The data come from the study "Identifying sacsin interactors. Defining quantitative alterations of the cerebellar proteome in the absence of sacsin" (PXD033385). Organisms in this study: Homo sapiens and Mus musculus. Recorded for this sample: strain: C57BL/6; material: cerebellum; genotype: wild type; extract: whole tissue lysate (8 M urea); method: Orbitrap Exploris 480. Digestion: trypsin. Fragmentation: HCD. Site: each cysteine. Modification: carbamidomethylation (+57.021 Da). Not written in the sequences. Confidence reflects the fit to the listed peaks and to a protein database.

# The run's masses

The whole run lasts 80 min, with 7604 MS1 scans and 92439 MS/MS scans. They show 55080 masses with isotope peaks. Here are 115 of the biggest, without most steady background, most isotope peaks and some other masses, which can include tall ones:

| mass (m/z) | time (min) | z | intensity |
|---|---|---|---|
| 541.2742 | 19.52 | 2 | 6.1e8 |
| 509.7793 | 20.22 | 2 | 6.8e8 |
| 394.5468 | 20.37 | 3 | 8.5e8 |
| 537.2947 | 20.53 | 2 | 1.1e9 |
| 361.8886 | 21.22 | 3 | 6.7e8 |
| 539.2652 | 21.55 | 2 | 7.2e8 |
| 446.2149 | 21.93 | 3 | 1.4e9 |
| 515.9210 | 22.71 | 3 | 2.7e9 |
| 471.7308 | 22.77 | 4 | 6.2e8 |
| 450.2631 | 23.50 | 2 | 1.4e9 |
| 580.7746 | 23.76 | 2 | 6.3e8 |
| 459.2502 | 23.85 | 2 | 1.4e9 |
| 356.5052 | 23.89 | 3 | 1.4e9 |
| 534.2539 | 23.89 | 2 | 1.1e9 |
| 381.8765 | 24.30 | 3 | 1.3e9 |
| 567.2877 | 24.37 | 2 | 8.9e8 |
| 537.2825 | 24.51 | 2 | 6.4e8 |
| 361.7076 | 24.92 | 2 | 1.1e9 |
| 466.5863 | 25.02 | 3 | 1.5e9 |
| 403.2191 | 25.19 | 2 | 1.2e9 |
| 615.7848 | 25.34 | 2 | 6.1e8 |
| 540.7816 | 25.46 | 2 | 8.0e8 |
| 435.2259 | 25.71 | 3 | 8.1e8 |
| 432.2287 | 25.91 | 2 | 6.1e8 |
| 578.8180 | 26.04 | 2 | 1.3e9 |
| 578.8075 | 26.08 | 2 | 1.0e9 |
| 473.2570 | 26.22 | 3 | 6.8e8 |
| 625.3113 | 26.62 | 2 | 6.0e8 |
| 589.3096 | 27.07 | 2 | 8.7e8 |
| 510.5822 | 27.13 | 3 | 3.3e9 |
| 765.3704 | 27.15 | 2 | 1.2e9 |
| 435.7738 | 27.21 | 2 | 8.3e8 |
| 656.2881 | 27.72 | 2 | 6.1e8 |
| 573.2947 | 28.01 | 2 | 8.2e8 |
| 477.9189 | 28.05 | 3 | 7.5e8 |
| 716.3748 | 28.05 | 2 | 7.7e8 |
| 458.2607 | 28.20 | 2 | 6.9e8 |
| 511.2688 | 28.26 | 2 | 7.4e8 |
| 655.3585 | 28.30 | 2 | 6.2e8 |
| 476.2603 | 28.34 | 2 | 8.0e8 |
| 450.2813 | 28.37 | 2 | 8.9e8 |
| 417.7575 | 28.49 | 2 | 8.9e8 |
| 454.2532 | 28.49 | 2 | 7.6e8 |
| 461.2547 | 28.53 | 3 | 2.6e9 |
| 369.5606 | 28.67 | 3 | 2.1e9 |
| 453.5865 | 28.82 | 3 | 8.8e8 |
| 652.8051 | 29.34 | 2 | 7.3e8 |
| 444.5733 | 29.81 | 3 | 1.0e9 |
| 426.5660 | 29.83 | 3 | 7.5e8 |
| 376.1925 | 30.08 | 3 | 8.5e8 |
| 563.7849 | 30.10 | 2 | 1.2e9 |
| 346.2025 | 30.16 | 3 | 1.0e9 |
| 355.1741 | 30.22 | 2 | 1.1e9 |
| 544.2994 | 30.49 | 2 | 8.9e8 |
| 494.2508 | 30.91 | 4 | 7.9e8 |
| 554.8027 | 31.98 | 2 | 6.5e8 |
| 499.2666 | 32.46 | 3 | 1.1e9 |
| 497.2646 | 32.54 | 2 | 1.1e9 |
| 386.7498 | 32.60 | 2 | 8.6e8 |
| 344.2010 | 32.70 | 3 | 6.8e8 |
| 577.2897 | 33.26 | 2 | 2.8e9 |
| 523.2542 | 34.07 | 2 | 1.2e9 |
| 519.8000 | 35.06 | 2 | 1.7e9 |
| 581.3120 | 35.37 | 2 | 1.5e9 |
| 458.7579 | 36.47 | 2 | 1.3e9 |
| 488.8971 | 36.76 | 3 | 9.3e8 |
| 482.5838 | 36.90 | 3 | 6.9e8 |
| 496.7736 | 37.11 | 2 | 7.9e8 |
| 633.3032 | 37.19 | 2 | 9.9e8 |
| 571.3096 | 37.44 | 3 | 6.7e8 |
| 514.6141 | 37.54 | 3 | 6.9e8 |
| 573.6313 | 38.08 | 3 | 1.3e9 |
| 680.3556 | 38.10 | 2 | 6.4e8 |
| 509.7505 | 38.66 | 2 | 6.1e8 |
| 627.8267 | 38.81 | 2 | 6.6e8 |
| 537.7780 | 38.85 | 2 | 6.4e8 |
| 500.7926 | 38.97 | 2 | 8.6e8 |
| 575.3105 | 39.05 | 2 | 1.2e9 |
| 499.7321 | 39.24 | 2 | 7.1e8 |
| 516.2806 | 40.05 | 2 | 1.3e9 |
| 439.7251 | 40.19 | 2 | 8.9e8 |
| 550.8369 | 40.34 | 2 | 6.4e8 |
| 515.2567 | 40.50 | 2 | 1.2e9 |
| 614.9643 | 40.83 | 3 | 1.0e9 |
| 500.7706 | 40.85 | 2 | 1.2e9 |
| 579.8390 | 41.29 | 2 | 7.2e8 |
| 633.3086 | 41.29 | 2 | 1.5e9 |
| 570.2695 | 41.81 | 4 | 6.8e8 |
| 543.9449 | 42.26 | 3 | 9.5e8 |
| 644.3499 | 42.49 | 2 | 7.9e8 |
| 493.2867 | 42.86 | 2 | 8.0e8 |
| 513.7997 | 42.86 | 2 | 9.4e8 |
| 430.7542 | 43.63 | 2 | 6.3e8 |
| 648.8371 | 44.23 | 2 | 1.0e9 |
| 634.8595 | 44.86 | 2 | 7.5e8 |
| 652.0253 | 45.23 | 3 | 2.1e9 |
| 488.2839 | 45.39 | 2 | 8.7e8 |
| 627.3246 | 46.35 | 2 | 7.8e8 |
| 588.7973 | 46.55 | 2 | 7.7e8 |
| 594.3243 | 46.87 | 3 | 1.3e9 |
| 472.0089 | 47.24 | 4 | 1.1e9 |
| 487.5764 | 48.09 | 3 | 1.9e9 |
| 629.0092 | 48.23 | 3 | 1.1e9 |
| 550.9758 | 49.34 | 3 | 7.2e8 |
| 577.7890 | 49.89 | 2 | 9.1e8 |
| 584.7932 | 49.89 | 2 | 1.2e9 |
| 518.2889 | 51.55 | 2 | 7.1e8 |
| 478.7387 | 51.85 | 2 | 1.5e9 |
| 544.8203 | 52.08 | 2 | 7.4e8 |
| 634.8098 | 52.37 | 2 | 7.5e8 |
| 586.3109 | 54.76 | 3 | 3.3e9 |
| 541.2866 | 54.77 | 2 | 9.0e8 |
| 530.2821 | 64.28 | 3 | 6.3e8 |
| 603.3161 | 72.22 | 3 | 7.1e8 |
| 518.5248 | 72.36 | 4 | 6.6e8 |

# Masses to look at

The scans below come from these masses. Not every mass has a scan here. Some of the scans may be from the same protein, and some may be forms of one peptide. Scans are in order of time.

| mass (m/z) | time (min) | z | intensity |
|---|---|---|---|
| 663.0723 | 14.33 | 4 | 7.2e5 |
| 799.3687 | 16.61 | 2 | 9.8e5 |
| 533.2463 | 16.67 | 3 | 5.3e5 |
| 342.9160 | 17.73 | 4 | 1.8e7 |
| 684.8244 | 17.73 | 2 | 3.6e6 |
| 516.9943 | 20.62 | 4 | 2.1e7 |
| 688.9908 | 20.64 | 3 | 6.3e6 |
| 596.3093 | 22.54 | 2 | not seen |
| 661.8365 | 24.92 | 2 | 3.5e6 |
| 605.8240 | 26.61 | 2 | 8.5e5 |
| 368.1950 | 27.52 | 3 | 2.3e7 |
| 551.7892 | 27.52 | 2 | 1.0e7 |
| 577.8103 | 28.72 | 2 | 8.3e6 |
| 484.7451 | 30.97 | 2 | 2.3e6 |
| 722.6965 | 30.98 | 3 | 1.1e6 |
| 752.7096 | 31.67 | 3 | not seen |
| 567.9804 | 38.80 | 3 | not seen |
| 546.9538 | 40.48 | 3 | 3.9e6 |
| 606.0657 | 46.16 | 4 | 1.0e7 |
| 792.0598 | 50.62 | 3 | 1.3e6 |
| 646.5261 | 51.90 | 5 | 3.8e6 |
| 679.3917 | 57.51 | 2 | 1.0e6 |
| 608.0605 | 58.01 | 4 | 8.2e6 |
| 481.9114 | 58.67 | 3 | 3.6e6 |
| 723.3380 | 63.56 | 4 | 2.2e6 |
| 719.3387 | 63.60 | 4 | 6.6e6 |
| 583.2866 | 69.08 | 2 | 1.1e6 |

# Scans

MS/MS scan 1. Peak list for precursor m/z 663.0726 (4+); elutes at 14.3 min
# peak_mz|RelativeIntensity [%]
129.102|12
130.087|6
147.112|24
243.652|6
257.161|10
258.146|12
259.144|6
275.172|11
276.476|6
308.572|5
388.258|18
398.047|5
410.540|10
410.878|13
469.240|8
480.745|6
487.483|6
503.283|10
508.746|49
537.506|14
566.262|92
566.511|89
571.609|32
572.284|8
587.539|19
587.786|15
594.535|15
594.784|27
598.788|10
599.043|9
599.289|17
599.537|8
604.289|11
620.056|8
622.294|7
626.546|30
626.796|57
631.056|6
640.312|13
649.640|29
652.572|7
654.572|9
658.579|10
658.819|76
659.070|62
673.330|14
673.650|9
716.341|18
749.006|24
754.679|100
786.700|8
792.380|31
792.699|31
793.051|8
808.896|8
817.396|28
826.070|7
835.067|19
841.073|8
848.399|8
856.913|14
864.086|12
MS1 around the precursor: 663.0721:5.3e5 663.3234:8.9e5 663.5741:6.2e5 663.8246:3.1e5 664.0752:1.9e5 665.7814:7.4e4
Possible sequences:
#1 RRTQSSGQDGRPQEEPHAEDLQK (confidence 90%)
Source protein: Phosphatidylinositol 4-phosphate 5-kinase type-1 gamma (Pip5k1c, O70161)
Fragment ions:
754.679	b20^3
658.819	precursor-17^4
659.070	precursor-17^4 M+1
508.746	b9^2
571.609	b15^3
792.380	b14^2
649.640	b17^3
817.396	y14^2
147.112	y1
835.067	b22^3
716.341	b19^3
388.258	y3
673.330	b18^3
856.913	b15^2
410.878	b11^3 M+1
129.102	y1-18
258.146	y2-17
275.172	y2
658.579	precursor-18^4
257.161	y2-18
503.283	y4
410.540	b11^3
808.896	y14-17^2
469.240	y8^2
848.399	b15-17^2
130.087	y1-17

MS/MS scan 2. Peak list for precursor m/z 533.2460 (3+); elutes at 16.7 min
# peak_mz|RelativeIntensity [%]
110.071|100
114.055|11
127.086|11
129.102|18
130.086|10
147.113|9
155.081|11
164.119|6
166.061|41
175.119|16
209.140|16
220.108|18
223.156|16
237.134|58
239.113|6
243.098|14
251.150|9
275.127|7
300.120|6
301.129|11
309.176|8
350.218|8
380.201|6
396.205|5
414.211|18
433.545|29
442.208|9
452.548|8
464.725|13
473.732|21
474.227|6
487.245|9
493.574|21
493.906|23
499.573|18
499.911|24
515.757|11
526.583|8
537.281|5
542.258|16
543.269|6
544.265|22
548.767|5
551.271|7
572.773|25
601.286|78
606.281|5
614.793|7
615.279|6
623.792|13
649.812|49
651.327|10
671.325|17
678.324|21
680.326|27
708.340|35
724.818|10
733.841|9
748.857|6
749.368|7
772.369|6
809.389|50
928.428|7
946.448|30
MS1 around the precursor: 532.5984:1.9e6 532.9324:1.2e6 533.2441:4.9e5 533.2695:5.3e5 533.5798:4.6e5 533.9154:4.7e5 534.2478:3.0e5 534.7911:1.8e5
Possible sequences:
#1 (ac)-AEGPGGGGPSGDRAASGR (confidence 99%)
Source protein: Diacylglycerol kinase (Dgkz, A2AHJ7)
Fragment ions:
601.286	y14^2
649.812	y15^2
433.545	y15^3
572.773	y13^2
544.265	y12^2
678.324	y16^2
414.211	int. DRAA
175.119	y1
243.098	b2
515.757	y11^2
114.055	b1
487.245	y10^2
733.841	y17-18^2
309.176	y6^2
300.120	b3
772.369	y8-17
Probably co-isolated: VHIYHHTGNNTFR, 3+, precursor 532.60. Ions: b2 237.134, b3 350.218, y4 537.281, y6 708.340, y7 809.389, y8 946.448

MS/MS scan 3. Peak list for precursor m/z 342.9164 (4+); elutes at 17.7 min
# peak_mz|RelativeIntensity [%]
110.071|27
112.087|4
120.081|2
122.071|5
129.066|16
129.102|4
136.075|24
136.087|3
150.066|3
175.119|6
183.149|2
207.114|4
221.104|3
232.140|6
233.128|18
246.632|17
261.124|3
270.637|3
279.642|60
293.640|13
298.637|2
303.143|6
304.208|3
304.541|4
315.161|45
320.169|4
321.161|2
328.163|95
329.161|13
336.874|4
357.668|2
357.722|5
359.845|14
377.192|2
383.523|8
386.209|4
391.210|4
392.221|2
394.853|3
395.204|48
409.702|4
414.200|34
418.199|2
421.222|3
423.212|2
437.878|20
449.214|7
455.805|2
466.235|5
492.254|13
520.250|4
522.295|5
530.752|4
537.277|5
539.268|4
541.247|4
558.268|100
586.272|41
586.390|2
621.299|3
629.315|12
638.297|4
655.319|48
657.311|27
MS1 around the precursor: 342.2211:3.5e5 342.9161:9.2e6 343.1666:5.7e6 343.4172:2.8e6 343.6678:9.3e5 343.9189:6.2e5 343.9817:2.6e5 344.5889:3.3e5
Possible sequences:
#1 GAYREHPYGRY (confidence 99%)
Source protein: KH domain-containing, RNA-binding, signal transduction-associated protein 1 (Khdrbs1, Q60749)
Fragment ions:
558.268	y4
328.163	y5^2
655.319	y5
395.204	y3
586.272	int. YREH
414.200	y9^3
110.071	imm. H
136.075	imm. Y
437.878	y10^3
233.128	int. PY-28
129.066	b2
359.845	y8^3
449.214	int. YRE
520.250	int. AYRE
320.169	y2-18
112.087	imm. R-17
539.268	y8^2
638.297	y5-17
530.752	y8-17^2
391.210	int. AYR
261.124	int. PY
357.668	b6^2
423.212	int. REH
377.192	y3-18

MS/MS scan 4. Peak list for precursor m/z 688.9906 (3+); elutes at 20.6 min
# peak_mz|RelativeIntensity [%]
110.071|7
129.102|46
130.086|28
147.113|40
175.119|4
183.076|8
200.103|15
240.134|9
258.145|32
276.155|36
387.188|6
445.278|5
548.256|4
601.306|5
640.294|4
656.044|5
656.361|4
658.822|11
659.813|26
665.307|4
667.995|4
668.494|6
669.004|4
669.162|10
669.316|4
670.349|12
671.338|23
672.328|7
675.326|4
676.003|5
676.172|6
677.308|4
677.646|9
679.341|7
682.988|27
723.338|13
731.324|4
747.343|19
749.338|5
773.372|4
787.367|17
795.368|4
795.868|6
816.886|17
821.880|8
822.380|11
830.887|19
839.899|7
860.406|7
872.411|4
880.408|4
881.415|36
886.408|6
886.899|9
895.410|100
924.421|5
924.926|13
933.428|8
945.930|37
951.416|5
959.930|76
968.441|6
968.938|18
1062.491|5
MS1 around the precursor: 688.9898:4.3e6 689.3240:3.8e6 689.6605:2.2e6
Possible sequences:
#1 AQFERDLQGRDEQSEEK (confidence 99%)
Source protein: Myosin-9 (Myh9, Q8VDD5)
Fragment ions:
895.410	b15^2
959.930	b16^2
129.102	y1-18
147.113	y1
276.155	y2
258.145	y2-18
130.086	y1-17
682.988	precursor-18^3
659.813	y11^2
747.343	b6
830.887	b14^2
787.367	b13^2
200.103	b2
723.338	b12^2
924.926	y15-17^2
658.822	b11^2
822.380	b14-17^2
886.899	b15-17^2
821.880	b14-18^2
933.428	y15^2
183.076	b2-17
795.868	y13^2 M+1
886.408	b15-18^2
387.188	y3-18
749.338	y6
951.416	b16-17^2
601.306	b10^2
924.421	y15-18^2
731.324	y6-18
795.368	y13^2
665.307	y16^3

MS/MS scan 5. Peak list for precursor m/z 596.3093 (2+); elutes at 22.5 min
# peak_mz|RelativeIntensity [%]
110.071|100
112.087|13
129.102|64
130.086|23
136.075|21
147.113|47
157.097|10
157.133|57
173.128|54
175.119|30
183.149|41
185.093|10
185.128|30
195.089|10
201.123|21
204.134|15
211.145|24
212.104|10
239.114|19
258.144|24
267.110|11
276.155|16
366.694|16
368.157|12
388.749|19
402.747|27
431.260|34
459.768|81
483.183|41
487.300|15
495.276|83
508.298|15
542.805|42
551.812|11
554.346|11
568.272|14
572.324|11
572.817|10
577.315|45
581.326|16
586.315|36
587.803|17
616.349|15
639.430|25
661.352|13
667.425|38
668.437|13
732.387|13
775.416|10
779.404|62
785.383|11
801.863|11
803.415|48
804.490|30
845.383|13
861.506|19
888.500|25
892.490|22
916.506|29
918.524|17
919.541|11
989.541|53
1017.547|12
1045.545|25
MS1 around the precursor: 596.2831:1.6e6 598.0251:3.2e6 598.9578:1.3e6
Possible sequences: not identified

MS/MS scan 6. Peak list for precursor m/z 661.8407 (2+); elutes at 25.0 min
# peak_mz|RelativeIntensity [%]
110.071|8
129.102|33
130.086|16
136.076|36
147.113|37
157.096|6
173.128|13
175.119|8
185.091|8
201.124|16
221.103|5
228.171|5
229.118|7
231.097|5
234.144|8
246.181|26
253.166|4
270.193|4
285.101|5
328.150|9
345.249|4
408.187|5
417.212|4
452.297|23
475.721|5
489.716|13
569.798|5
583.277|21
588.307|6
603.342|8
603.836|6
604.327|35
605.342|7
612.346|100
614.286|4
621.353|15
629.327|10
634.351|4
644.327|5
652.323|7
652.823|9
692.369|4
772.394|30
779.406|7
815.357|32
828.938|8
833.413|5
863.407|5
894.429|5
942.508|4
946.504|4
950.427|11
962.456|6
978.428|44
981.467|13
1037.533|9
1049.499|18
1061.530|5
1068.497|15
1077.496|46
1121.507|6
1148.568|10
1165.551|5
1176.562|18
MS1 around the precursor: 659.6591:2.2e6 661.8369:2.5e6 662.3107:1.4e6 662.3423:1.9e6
Possible sequences:
#1 DIRNDSNYVVK (confidence 99%)
Source protein: Mast/stem cell growth factor receptor Kit (Kit, P05532)
Fragment ions:
1077.496	b9
978.428	b8
147.113	y1
136.076	imm. Y
604.327	y10^2
129.102	y1-18
815.357	b7
246.181	y2
1176.562	b10
1049.499	a9
130.086	y1-17
201.124	a2
489.716	b8^2
950.427	a8
1148.568	a10
229.118	b2
228.171	y2-18
408.187	b7^2
614.286	b5
345.249	y3
270.193	int. IR

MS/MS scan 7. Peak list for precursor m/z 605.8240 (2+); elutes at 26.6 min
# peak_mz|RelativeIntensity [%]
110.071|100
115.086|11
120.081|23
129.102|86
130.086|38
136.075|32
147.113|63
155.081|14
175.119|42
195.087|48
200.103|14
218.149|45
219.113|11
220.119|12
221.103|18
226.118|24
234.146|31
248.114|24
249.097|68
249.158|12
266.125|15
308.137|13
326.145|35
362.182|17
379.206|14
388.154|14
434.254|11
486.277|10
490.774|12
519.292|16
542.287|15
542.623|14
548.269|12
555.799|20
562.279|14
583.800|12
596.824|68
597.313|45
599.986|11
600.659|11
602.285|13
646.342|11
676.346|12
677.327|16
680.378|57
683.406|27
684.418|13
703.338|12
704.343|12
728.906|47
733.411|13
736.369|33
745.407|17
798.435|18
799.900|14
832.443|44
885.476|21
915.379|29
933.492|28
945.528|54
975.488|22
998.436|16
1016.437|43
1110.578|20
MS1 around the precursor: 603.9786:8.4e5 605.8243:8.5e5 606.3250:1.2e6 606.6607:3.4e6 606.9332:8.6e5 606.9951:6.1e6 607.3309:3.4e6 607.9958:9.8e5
Possible sequences:
#1 QHLSVELADAK (confidence 99%)
Source protein: Girdin (Ccdc88a, Q5SNZ0)
Fragment ions:
110.071	imm. H
129.102	y1-18
596.824	precursor-18^2
249.097	b2-17
147.113	y1
945.528	y9
597.313	precursor-17^2
218.149	y2
832.443	y8
130.086	y1-17
248.114	b2-18
975.488	b9-18
362.182	b3-17
745.407	y7
677.327	b6-17
266.125	b2
379.206	b3
676.346	b6-18
646.342	y6

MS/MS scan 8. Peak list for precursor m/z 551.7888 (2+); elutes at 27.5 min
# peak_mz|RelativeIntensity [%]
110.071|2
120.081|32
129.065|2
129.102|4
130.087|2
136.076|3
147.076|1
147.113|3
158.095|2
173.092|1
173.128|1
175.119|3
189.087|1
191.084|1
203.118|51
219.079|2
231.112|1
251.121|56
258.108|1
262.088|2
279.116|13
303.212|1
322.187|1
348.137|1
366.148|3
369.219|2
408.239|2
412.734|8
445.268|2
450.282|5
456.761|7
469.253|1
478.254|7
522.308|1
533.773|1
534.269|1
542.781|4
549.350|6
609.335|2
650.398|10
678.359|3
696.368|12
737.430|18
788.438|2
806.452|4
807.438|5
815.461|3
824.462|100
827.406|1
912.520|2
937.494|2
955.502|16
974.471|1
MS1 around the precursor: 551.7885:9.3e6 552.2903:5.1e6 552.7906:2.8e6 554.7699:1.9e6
Possible sequences:
#1 FMSSTVFRK (confidence 99%)
Source protein: Phosphatidylinositol 4-phosphate 5-kinase type-1 gamma (Pip5k1c, O70161)
Fragment ions:
824.462	y7
251.121	a2
120.081	imm. F
737.430	y6
955.502	y8
279.116	b2
650.398	y5
412.734	y7^2
478.254	y8^2
549.350	y4
450.282	y3
807.438	y7-17
806.452	y7-18
542.781	precursor-18^2
129.102	y1-18
366.148	b3
147.113	y1
130.087	y1-17
937.494	y8-18
369.219	y6^2
219.079	int. MS
469.253	y8-18^2
303.212	y2
191.084	int. MS-28
189.087	int. ST
348.137	b3-18

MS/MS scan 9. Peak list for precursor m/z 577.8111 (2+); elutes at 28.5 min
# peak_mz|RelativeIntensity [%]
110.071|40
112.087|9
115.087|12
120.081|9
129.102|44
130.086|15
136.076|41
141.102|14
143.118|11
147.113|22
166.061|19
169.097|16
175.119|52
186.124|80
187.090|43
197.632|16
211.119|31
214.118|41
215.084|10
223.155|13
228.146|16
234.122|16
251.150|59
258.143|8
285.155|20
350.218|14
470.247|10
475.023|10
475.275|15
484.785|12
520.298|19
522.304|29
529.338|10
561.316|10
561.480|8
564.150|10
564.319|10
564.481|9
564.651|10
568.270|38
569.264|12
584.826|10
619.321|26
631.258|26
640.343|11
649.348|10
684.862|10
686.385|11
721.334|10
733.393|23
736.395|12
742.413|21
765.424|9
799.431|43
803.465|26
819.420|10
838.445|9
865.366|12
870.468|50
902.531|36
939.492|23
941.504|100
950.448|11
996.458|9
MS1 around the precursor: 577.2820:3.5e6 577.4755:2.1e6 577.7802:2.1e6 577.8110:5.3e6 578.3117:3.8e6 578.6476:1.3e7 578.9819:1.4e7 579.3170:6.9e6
Possible sequences:
#1 NVAAGPLVEER (confidence 99%)
Source protein: Diacylglycerol kinase (Dgkz, A2AHJ7)
Fragment ions:
941.504	y9
186.124	a2
175.119	y1
870.468	y8
799.431	y7
214.118	b2
742.413	y6
285.155	b3
112.087	imm. R-17

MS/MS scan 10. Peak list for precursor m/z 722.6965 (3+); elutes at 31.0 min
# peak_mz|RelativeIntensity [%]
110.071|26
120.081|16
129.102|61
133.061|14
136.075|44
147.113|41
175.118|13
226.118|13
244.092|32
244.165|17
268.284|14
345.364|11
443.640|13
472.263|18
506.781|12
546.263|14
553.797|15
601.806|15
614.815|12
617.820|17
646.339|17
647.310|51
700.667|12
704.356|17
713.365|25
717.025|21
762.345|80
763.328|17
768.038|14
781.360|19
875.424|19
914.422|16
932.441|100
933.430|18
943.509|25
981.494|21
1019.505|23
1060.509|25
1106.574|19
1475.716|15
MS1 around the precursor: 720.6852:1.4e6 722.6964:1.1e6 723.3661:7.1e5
Possible sequences:
#1 KTERLEVSYQGLDTENQR (confidence 99%)
Source protein: Girdin (Ccdc88a, Q5SNZ0)
Fragment ions:
932.441	y8
762.345	y6
647.310	y5
136.075	imm. Y
244.092	int. EN
943.509	b8
1060.509	y9
1019.505	y17^2
717.025	precursor-17^3
875.424	y7
1106.574	b9
472.263	b8^2
617.820	b10^2
646.339	b11^2
914.422	y8-18
553.797	b9^2
546.263	y4
175.118	y1

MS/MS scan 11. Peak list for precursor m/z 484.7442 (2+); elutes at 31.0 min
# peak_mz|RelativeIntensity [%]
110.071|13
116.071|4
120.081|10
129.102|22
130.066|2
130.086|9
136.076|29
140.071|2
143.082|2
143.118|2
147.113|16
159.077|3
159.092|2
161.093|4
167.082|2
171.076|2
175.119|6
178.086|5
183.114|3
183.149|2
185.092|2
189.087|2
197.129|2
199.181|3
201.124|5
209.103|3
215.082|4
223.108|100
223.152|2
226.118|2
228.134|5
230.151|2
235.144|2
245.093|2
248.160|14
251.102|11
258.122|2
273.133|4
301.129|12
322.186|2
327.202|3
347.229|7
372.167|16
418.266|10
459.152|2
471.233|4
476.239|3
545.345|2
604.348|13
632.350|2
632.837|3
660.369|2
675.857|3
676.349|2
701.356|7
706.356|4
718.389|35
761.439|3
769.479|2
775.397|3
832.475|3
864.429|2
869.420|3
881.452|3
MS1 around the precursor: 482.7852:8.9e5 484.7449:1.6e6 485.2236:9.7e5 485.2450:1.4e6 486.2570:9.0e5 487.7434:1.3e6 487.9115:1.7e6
Possible sequences:
#1 SYNWAVTK (confidence 99%)
Source protein: Small ribosomal subunit protein mS26 (Mrps26, Q80ZS3)
Fragment ions:
223.108	a2
718.389	y6
136.076	imm. Y
129.102	y1-18
372.167	int. NWA
147.113	y1
248.160	y2
604.348	y5
301.129	int. NW
251.102	b2
418.266	y4
130.086	y1-17
347.229	y3
701.356	y6-17
201.124	y4-17^2
471.233	int. NWAV
273.133	int. NW-28
881.452	y7
159.092	imm. W
864.429	y7-17
258.122	int. WA
230.151	y2-18

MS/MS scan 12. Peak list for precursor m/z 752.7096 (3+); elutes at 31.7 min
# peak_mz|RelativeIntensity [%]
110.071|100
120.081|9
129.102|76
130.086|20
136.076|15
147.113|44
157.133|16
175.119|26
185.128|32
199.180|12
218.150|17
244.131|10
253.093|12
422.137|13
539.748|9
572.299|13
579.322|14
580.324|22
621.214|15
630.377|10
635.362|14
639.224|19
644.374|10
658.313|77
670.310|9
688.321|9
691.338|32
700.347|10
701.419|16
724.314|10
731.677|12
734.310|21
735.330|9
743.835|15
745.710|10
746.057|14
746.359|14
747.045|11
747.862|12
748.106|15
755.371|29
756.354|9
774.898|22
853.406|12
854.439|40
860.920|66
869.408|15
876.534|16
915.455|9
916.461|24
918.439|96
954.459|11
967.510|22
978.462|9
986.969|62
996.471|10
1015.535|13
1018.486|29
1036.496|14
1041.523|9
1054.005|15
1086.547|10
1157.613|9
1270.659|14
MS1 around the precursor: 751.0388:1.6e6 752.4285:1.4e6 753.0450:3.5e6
Possible sequences:
#1 ALVHDGDTVSVHRPSFYAER (confidence 90%)
Source protein: Phosphatidylinositol 4-phosphate 5-kinase type-1 gamma (Pip5k1c, O70161)
Fragment ions:
110.071	imm. H
918.439	y16^2
658.313	y17^3
860.920	y15^2
986.969	y17^2
185.128	b2
691.338	y18^3
175.119	y1
774.898	y13^2
157.133	a2
136.076	imm. Y
869.408	y7
1036.496	y18^2
747.045	precursor-17^3
120.081	imm. F
1041.523	b19^2
978.462	y17-17^2

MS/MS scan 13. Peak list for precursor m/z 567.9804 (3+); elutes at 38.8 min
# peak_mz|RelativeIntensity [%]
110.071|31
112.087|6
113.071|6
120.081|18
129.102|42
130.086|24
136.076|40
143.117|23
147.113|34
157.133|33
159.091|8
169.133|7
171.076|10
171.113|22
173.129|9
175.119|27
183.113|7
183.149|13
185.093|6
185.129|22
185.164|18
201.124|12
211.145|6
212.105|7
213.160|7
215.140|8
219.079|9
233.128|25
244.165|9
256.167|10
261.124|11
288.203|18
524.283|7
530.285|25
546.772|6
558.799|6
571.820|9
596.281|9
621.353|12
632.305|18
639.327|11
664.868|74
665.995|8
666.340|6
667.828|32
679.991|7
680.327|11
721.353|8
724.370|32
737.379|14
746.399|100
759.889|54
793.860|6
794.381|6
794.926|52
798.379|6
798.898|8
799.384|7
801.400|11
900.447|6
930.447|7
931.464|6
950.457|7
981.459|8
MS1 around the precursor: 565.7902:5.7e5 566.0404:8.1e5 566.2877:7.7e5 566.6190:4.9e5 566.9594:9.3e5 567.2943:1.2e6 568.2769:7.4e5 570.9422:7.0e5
Possible sequences:
#1 LPYSVVRNEQVEIR (confidence 98%)
Source protein: Complement C3 (C3, P01027)
Fragment ions:
746.399	y12^2
664.868	y11^2
794.926	y13^2
136.076	imm. Y
175.119	y1
530.285	y13^3
288.203	y2
183.149	a2
621.353	y10^2
571.820	y9^2
211.145	b2
112.087	imm. R-17

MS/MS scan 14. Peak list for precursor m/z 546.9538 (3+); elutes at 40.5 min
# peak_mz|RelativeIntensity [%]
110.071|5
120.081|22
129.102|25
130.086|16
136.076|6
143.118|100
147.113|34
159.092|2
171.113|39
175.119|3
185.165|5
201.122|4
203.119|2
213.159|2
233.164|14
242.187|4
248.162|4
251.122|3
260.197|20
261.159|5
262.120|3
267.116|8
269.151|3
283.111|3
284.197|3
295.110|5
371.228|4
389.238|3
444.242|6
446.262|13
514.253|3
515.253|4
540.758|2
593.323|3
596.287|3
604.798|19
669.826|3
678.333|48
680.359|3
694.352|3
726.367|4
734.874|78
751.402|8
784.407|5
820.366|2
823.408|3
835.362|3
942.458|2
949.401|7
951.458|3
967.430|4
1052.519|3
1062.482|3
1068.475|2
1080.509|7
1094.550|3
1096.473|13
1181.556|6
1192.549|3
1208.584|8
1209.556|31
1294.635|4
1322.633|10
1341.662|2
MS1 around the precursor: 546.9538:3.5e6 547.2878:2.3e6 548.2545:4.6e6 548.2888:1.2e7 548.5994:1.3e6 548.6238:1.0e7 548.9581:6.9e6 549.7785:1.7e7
Possible sequences:
#1 AVLFNYREQEELK (confidence 99%)
Source protein: Complement C3 (C3, P01027)
Fragment ions:
143.118	a2
734.874	y11^2
678.333	y10^2
171.113	b2
147.113	y1
129.102	y1-18
120.081	imm. F
260.197	y2
604.798	y9^2
130.086	y1-17
233.164	int. LF-28
1208.584	y9
136.076	imm. Y
261.159	int. LF
185.165	int. VL-28
784.407	y12^2
371.228	y3-18
726.367	y11-17^2
242.187	y2-18
596.287	y9-17^2
262.120	int. FN
669.826	y10-17^2
284.197	b3
389.238	y3
1094.550	y8
213.159	int. VL

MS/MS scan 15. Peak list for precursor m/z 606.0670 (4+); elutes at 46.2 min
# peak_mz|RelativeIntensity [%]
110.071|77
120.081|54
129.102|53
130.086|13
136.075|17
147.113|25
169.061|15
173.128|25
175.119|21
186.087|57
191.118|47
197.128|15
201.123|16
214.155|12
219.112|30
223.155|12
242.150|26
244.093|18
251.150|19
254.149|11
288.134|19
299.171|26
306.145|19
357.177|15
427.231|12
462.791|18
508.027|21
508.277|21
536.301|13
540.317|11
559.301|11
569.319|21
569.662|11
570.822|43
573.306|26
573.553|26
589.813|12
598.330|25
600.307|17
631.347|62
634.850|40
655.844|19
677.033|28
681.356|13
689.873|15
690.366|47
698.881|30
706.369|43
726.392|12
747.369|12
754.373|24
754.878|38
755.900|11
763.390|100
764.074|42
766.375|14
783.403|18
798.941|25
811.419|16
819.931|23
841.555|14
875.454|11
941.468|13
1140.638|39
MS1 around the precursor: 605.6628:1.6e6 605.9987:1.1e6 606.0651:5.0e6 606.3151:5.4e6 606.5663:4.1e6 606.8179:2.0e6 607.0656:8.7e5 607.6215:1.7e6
Possible sequences:
#1 ANLQIDQINTDLNLERSHAQK (confidence 99%)
Source protein: Myosin-9 (Myh9, Q8VDD5)
Fragment ions:
763.390	y13^2
110.071	imm. H
186.087	b2
129.102	y1-18
706.369	y12^2
754.878	y13-17^2
299.171	b3
598.330	y10^2
147.113	y1
819.931	y14^2
655.844	y11^2
783.403	b7
811.419	y14-17^2
169.061	b2-17
357.177	int. QID
766.375	b7-17
941.468	y16^2
130.086	y1-17
427.231	b4
589.813	y10-17^2
540.317	b5
875.454	y15-17^2

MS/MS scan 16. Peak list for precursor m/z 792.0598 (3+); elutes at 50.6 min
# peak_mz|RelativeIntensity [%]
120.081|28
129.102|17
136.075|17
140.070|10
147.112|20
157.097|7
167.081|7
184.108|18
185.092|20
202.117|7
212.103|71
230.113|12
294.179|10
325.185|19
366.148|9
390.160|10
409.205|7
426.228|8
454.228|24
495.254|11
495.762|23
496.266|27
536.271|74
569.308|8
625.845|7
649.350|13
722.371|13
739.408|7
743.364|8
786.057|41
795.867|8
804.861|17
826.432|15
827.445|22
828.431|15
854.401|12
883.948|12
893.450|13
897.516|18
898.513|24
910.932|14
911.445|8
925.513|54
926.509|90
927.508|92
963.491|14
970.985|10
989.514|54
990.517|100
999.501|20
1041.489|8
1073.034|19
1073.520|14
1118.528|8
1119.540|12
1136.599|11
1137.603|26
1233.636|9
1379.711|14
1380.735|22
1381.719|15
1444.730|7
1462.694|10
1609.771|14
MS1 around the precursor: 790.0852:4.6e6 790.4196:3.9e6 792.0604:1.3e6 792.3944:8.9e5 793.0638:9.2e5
Possible sequences:
#1 QTFGSSGADRQYLNTVIPYEK (confidence 90%)
Source protein: Fasciculation and elongation protein zeta-1 (Fez1, Q8K0X8)
Fragment ions:
536.271	y4
212.103	b2-18
786.057	precursor-18^3
120.081	imm. F
999.501	y18^2
147.112	y1
325.185	y5^2
1073.034	y19^2
129.102	y1-18
136.075	imm. Y
804.861	b15-18^2
910.932	b17-18^2
649.350	y5
854.401	b16-18^2
883.948	y15^2
230.113	b2
970.985	y17^2
1041.489	b19-17^2
911.445	b17-17^2
202.117	a2

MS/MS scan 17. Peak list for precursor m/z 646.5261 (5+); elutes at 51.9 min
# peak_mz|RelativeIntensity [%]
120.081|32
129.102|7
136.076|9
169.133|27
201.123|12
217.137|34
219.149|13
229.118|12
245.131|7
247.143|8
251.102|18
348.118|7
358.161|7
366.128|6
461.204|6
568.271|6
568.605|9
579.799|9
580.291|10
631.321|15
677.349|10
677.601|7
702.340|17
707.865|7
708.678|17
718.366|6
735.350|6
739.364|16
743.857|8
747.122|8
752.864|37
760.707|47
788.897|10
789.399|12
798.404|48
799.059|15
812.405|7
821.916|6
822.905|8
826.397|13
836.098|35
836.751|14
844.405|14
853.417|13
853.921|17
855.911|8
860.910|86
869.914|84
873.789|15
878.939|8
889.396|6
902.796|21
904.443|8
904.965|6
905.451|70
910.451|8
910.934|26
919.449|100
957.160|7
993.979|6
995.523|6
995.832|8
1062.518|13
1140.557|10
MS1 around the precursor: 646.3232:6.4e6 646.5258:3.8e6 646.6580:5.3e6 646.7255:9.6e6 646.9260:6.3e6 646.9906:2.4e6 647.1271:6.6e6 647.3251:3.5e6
Possible sequences:
#1 IMDYSLLLGVHNIDQQERERQAEGAQSK (confidence 90%)
Source protein: Phosphatidylinositol 4-phosphate 5-kinase type-1 gamma (Pip5k1c, O70161)
Fragment ions:
798.404	y21^3
760.707	y20^3
836.098	y22^3
217.137	a2
902.796	y24^3
708.678	y18^3
873.789	y23^3
1062.518	y18^2
1140.557	y20^2
136.076	imm. Y
822.905	y14^2
129.102	y1-18
957.160	y25^3
245.131	b2
348.118	int. DYS-18
993.979	y17^2
366.128	int. DYS

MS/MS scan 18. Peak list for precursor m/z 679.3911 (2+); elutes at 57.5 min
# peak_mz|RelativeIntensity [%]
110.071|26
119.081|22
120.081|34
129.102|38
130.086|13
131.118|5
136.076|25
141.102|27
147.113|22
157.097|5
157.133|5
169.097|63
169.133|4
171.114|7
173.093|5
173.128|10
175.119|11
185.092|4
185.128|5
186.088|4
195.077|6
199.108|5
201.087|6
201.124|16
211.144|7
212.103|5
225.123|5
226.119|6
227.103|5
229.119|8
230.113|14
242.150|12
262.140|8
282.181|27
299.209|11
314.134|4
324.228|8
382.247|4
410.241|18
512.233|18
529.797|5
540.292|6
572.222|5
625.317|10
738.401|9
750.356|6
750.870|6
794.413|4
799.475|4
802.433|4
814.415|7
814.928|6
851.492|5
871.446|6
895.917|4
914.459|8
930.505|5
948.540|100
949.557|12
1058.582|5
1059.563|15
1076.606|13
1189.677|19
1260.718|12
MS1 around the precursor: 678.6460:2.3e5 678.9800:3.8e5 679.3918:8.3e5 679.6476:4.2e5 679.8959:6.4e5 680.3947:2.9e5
Possible sequences:
#1 PALQPLLISYDK (confidence 99%)
Source protein: Carbonic anhydrase 2 (Ca2, P00920)
Fragment ions:
948.540	y8
169.097	b2
129.102	y1-18
141.102	a2
282.181	b3
136.076	imm. Y
147.113	y1
1189.677	y10
410.241	b4
512.233	y4
201.124	int. IS
1059.563	y9-17
130.086	y1-17
1076.606	y9
1260.718	y11
242.150	int. LQ
625.317	y5
173.128	int. IS-28
738.401	y6
262.140	y2
324.228	int. PLL
211.144	int. PL
226.119	int. QP
529.797	y9-18^2
185.128	int. AL
851.492	y7
157.133	int. AL-28
1058.582	y9-18
382.247	a4

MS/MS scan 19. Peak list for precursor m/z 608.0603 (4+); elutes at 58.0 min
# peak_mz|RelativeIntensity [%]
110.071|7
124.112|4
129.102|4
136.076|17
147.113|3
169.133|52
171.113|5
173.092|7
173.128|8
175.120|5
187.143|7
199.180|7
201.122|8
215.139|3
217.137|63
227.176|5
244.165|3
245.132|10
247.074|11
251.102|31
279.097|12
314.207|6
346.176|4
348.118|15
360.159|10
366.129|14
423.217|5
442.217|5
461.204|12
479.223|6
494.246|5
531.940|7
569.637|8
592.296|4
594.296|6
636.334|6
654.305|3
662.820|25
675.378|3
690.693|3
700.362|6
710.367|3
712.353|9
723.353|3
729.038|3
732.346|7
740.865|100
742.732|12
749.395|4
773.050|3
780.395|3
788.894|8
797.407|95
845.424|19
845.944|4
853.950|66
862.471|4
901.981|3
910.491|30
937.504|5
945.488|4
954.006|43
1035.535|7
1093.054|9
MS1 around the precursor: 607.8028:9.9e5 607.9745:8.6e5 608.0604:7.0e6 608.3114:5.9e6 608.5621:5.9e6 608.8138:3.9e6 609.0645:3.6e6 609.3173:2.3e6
Against scan 17, this peptide measures about 799.38 Da lighter. The peaks in common include that scan's b2. Moved by the same mass, divided by the ion's charge: that scan's y14^2 to 423.217 (y6^2 here), y17^2 to 594.296 (y9^2 here), y18^2 to 662.820 (y10^2 here), y18^3 to 442.217 (y10^3 here), y20^2 to 740.865 (y12^2 here).
Possible sequences:
#1 IMDYSLLLGVHNIDQQERER (confidence 99%)
Source protein: Phosphatidylinositol 4-phosphate 5-kinase type-1 gamma (Pip5k1c, O70161)
Fragment ions:
740.865	y12^2
797.407	y13^2
853.950	y14^2
217.137	a2
954.006	y16^2
251.102	int. YS
910.491	y15^2
662.820	y10^2
845.424	y6
136.076	imm. Y
348.118	int. DYS-18
366.129	int. DYS
279.097	int. DY
247.074	int. MD
245.132	b2
360.159	b3
712.353	y11^2
1093.054	y18^2
173.128	int. SL-28
201.122	int. SL
788.894	y13-17^2
569.637	y14^3
199.180	int. LL-28
531.940	y13^3
1035.535	y17^2
732.346	y12-17^2
110.071	imm. H
594.296	y9^2
636.334	y16^3
314.207	int. SLL
442.217	y10^3
227.176	int. LL
494.246	y12^3
175.120	y1
423.217	y6^2
171.113	int. LG
945.488	y16-17^2
901.981	y15-17^2
654.305	y10-17^2
729.038	y18^3
690.693	y17^3

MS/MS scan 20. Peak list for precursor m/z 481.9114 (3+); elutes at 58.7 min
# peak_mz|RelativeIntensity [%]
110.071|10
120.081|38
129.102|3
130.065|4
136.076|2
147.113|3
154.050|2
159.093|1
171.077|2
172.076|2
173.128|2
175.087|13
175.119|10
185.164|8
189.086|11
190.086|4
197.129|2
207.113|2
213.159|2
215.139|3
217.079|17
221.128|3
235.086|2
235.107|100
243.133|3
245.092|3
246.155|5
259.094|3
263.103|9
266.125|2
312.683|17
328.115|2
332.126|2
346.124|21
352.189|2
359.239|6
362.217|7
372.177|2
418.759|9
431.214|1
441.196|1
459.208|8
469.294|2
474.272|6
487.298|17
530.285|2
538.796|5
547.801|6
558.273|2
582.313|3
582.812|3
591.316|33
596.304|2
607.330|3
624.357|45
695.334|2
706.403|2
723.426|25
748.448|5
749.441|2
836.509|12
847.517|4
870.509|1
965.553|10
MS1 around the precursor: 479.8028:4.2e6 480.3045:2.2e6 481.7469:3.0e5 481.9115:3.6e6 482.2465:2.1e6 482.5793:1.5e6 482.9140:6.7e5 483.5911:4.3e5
Possible sequences:
#1 DFSEELVHQLAR (confidence 99%)
Source protein: Fasciculation and elongation protein zeta-1 (Fez1, Q8K0X8)
Fragment ions:
235.107	a2
624.357	y5
120.081	imm. F
591.316	y10^2
723.426	y6
346.124	int. SEE
312.683	y5^2
487.298	y4
836.509	y7
110.071	imm. H
965.553	y8
175.119	y1
263.103	b2
418.759	y7^2
185.164	int. LV-28
459.208	int. SEEL
362.217	y6^2
547.801	y9^2
359.239	y3
474.272	y8-18^2
538.796	y9-18^2
246.155	y2
582.812	y10-18^2 M+1
259.094	int. EE
215.139	int. EL-28
245.092	b2-18
243.133	int. EL
582.313	y10-18^2
607.330	y5-17
372.177	int. EEL
266.125	int. HQ
213.159	int. LV
328.115	int. SEE-18
332.126	b3-18
706.403	y6-17

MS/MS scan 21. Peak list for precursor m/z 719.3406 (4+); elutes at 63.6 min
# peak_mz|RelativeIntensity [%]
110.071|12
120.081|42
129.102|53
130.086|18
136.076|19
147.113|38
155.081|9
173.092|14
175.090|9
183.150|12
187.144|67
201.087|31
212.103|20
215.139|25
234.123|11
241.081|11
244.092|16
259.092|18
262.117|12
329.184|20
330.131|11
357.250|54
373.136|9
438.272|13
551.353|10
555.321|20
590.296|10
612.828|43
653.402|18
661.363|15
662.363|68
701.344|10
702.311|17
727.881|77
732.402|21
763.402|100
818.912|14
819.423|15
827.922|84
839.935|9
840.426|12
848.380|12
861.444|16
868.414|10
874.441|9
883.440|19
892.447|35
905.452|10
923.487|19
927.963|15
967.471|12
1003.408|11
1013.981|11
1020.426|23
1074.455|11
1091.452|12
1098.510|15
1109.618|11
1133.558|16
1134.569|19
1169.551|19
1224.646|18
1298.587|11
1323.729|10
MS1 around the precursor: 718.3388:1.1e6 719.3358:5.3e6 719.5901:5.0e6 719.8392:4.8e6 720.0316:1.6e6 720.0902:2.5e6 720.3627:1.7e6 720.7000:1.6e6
Possible sequences:
#1 TLNFNEEGDAEEAMVDNWRPAQPLK (confidence 99%)
Source protein: Carbonic anhydrase 2 (Ca2, P00920)
Fragment ions:
763.402	y13^2
827.922	y14^2
727.881	y12^2
662.363	y11^2
187.144	a2
357.250	y3
129.102	y1-18
612.828	y10^2
120.081	imm. F
147.113	y1
892.447	y15^2
201.087	int. AE
215.139	b2
1020.426	b9
555.321	y9^2
329.184	b3
883.440	y15-18^2
130.086	y1-17
259.092	int. EE
1224.646	y10
653.402	y6
702.311	b6-17
244.092	int. NE
819.423	y14-17^2
927.963	y16^2
173.092	int. AE-28
818.912	y14-18^2
1091.452	b10
262.117	int. NF
848.380	b7
1003.408	b9-17
1013.981	y18^2
241.081	int. EE-18
234.123	int. NF-28
1109.618	y9
330.131	int. AEE
1074.455	b10-17
590.296	b5
1323.729	y11
373.136	int. NEE

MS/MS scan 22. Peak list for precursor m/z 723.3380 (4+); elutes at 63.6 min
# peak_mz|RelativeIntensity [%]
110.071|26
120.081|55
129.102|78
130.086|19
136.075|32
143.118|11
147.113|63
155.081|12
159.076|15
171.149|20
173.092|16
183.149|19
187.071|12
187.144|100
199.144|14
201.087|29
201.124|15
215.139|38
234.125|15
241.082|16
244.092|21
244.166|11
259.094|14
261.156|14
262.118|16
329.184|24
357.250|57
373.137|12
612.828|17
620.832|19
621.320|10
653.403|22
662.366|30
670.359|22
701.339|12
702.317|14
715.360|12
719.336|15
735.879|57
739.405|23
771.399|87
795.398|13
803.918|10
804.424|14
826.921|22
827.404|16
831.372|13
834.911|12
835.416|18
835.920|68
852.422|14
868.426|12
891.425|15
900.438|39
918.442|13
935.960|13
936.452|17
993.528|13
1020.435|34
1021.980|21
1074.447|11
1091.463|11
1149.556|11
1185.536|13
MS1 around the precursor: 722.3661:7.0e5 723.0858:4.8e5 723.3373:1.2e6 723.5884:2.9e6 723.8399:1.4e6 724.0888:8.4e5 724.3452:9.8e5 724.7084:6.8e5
Relative to scan 21, the neutral mass is about 15.99 Da heavier. Recurring here: that scan's b3, b9, b10, y1, y3, y6, y10^2 and y11^2. Shifted by that mass, divided by the ion's charge: scan 21's y12^2 to 735.879, y13^2 to 771.399, y14^2 to 835.920, y15^2 to 900.438, y16^2 to 935.960.
Possible sequences:
#1 TLNFNEEGDAEEAM(ox)VDNWRPAQPLK (confidence 99%)
Source protein: Carbonic anhydrase 2 (Ca2, P00920)
Fragment ions:
187.144	a2
771.399	y13^2
129.102	y1-18
835.920	y14^2
147.113	y1
735.879	y12^2
357.250	y3
120.081	imm. F
900.438	y15^2
215.139	b2
1020.435	b9
662.366	y11^2
201.087	int. AE
329.184	b3
826.921	y14-18^2
653.403	y6
244.092	int. NE
1021.980	y18^2
130.086	y1-17
612.828	y10^2
827.404	y14-17^2
262.118	int. NF
173.092	int. AE-28
241.082	int. EE-18
159.076	int. EG-28
234.125	int. NF-28
719.336	b6
804.424	y14-64^2 M+1
259.094	int. EE
935.960	y16^2
187.071	int. EG
373.137	int. NEE
1091.463	b10
1074.447	b10-17
803.918	y14-64^2

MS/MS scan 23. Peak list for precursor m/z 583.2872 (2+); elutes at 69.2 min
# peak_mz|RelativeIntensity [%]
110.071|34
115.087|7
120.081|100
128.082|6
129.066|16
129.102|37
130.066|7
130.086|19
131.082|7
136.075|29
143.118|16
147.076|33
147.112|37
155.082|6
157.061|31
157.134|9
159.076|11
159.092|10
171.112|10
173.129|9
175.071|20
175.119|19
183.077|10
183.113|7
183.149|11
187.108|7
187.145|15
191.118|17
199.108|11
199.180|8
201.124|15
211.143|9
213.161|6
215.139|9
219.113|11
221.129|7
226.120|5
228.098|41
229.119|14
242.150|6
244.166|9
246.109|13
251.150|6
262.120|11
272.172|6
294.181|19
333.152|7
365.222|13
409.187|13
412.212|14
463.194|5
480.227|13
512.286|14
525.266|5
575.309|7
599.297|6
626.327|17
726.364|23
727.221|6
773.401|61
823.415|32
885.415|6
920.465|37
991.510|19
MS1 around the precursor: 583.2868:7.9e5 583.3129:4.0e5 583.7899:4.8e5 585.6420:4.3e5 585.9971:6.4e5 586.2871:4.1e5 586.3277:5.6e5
Possible sequences:
#1 SSAFFNFAFK (confidence 99%)
Source protein: Mast/stem cell growth factor receptor Kit (Kit, P05532)
Fragment ions:
120.081	imm. F
773.401	y6
228.098	b3-18
129.102	y1-18
920.465	y7
147.112	y1
147.076	a2
157.061	b2-18
175.071	b2
130.086	y1-17
294.181	y2
991.510	y8
626.327	y5
191.118	int. AF-28
512.286	y4
246.109	b3
409.187	int. FFN
365.222	y3
480.227	int. AFFN
262.120	int. FN
219.113	int. AF
159.076	int. SA
131.082	int. SA-28

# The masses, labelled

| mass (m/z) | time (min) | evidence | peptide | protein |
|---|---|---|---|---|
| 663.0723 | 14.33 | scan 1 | RRTQSSGQDGRPQEEPHAEDLQK | Pip5k1c |
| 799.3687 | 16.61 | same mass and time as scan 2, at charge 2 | (ac)-AEGPGGGGPSGDRAASGR | Dgkz |
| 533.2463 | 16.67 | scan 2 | (ac)-AEGPGGGGPSGDRAASGR | Dgkz |
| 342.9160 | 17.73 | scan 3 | GAYREHPYGRY | Khdrbs1 |
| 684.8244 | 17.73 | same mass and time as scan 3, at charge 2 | GAYREHPYGRY | Khdrbs1 |
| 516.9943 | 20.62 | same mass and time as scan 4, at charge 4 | AQFERDLQGRDEQSEEK | Myh9 |
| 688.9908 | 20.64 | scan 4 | AQFERDLQGRDEQSEEK | Myh9 |
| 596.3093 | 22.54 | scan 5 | unassigned | - |
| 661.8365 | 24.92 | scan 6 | DIRNDSNYVVK | Kit |
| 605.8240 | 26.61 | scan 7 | QHLSVELADAK | Ccdc88a |
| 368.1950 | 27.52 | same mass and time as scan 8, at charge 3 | FMSSTVFRK | Pip5k1c |
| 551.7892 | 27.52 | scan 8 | FMSSTVFRK | Pip5k1c |
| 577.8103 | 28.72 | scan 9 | NVAAGPLVEER | Dgkz |
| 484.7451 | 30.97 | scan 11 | SYNWAVTK | Mrps26 |
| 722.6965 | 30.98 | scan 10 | KTERLEVSYQGLDTENQR | Ccdc88a |
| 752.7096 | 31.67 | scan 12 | ALVHDGDTVSVHRPSFYAER | Pip5k1c |
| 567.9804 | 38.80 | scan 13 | LPYSVVRNEQVEIR | C3 |
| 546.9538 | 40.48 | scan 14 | AVLFNYREQEELK | C3 |
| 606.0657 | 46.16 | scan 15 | ANLQIDQINTDLNLERSHAQK | Myh9 |
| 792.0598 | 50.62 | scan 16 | QTFGSSGADRQYLNTVIPYEK | Fez1 |
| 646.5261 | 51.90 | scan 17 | IMDYSLLLGVHNIDQQERERQAEGAQSK | Pip5k1c |
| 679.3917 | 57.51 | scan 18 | PALQPLLISYDK | Ca2 |
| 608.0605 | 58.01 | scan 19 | IMDYSLLLGVHNIDQQERER | Pip5k1c |
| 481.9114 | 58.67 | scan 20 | DFSEELVHQLAR | Fez1 |
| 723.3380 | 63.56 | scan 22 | TLNFNEEGDAEEAM(ox)VDNWRPAQPLK | Ca2 |
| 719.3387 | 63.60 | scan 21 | TLNFNEEGDAEEAMVDNWRPAQPLK | Ca2 |
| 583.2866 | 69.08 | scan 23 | SSAFFNFAFK | Kit |

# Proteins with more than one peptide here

- Scans 1, 8, 12, 17 and 19: 5 peptides of Phosphatidylinositol 4-phosphate 5-kinase type-1 gamma (Pip5k1c, O70161). These scans cover residues 314-341, 415-434, 438-446 and 550-572 of its 661 residues.
- Scans 2 and 9: 2 peptides of Diacylglycerol kinase (Dgkz, A2AHJ7). These scans cover residues 2-19 and 48-58 of its 946 residues.
- Scans 4 and 15: 2 peptides of Myosin-9 (Myh9, Q8VDD5). These scans cover residues 1567-1583 and 1755-1775 of its 1960 residues.
- Scans 6 and 23: 2 peptides of Mast/stem cell growth factor receptor Kit (Kit, P05532). These scans cover residues 503-512 and 818-828 of its 979 residues.
- Scans 7 and 10: 2 peptides of Girdin (Ccdc88a, Q5SNZ0). These scans cover residues 247-257 and 750-767 of its 1873 residues.
- Scans 13 and 14: 2 peptides of Complement C3 (C3, P01027). These scans cover residues 835-861 of its 1663 residues.
- Scans 16 and 20: 2 peptides of Fasciculation and elongation protein zeta-1 (Fez1, Q8K0X8). These scans cover residues 245-256 and 330-350 of its 392 residues.
- Scans 18, 21 and 22: 2 peptides of Carbonic anhydrase 2 (Ca2, P00920). These scans cover residues 42-53 and 227-251 of its 260 residues.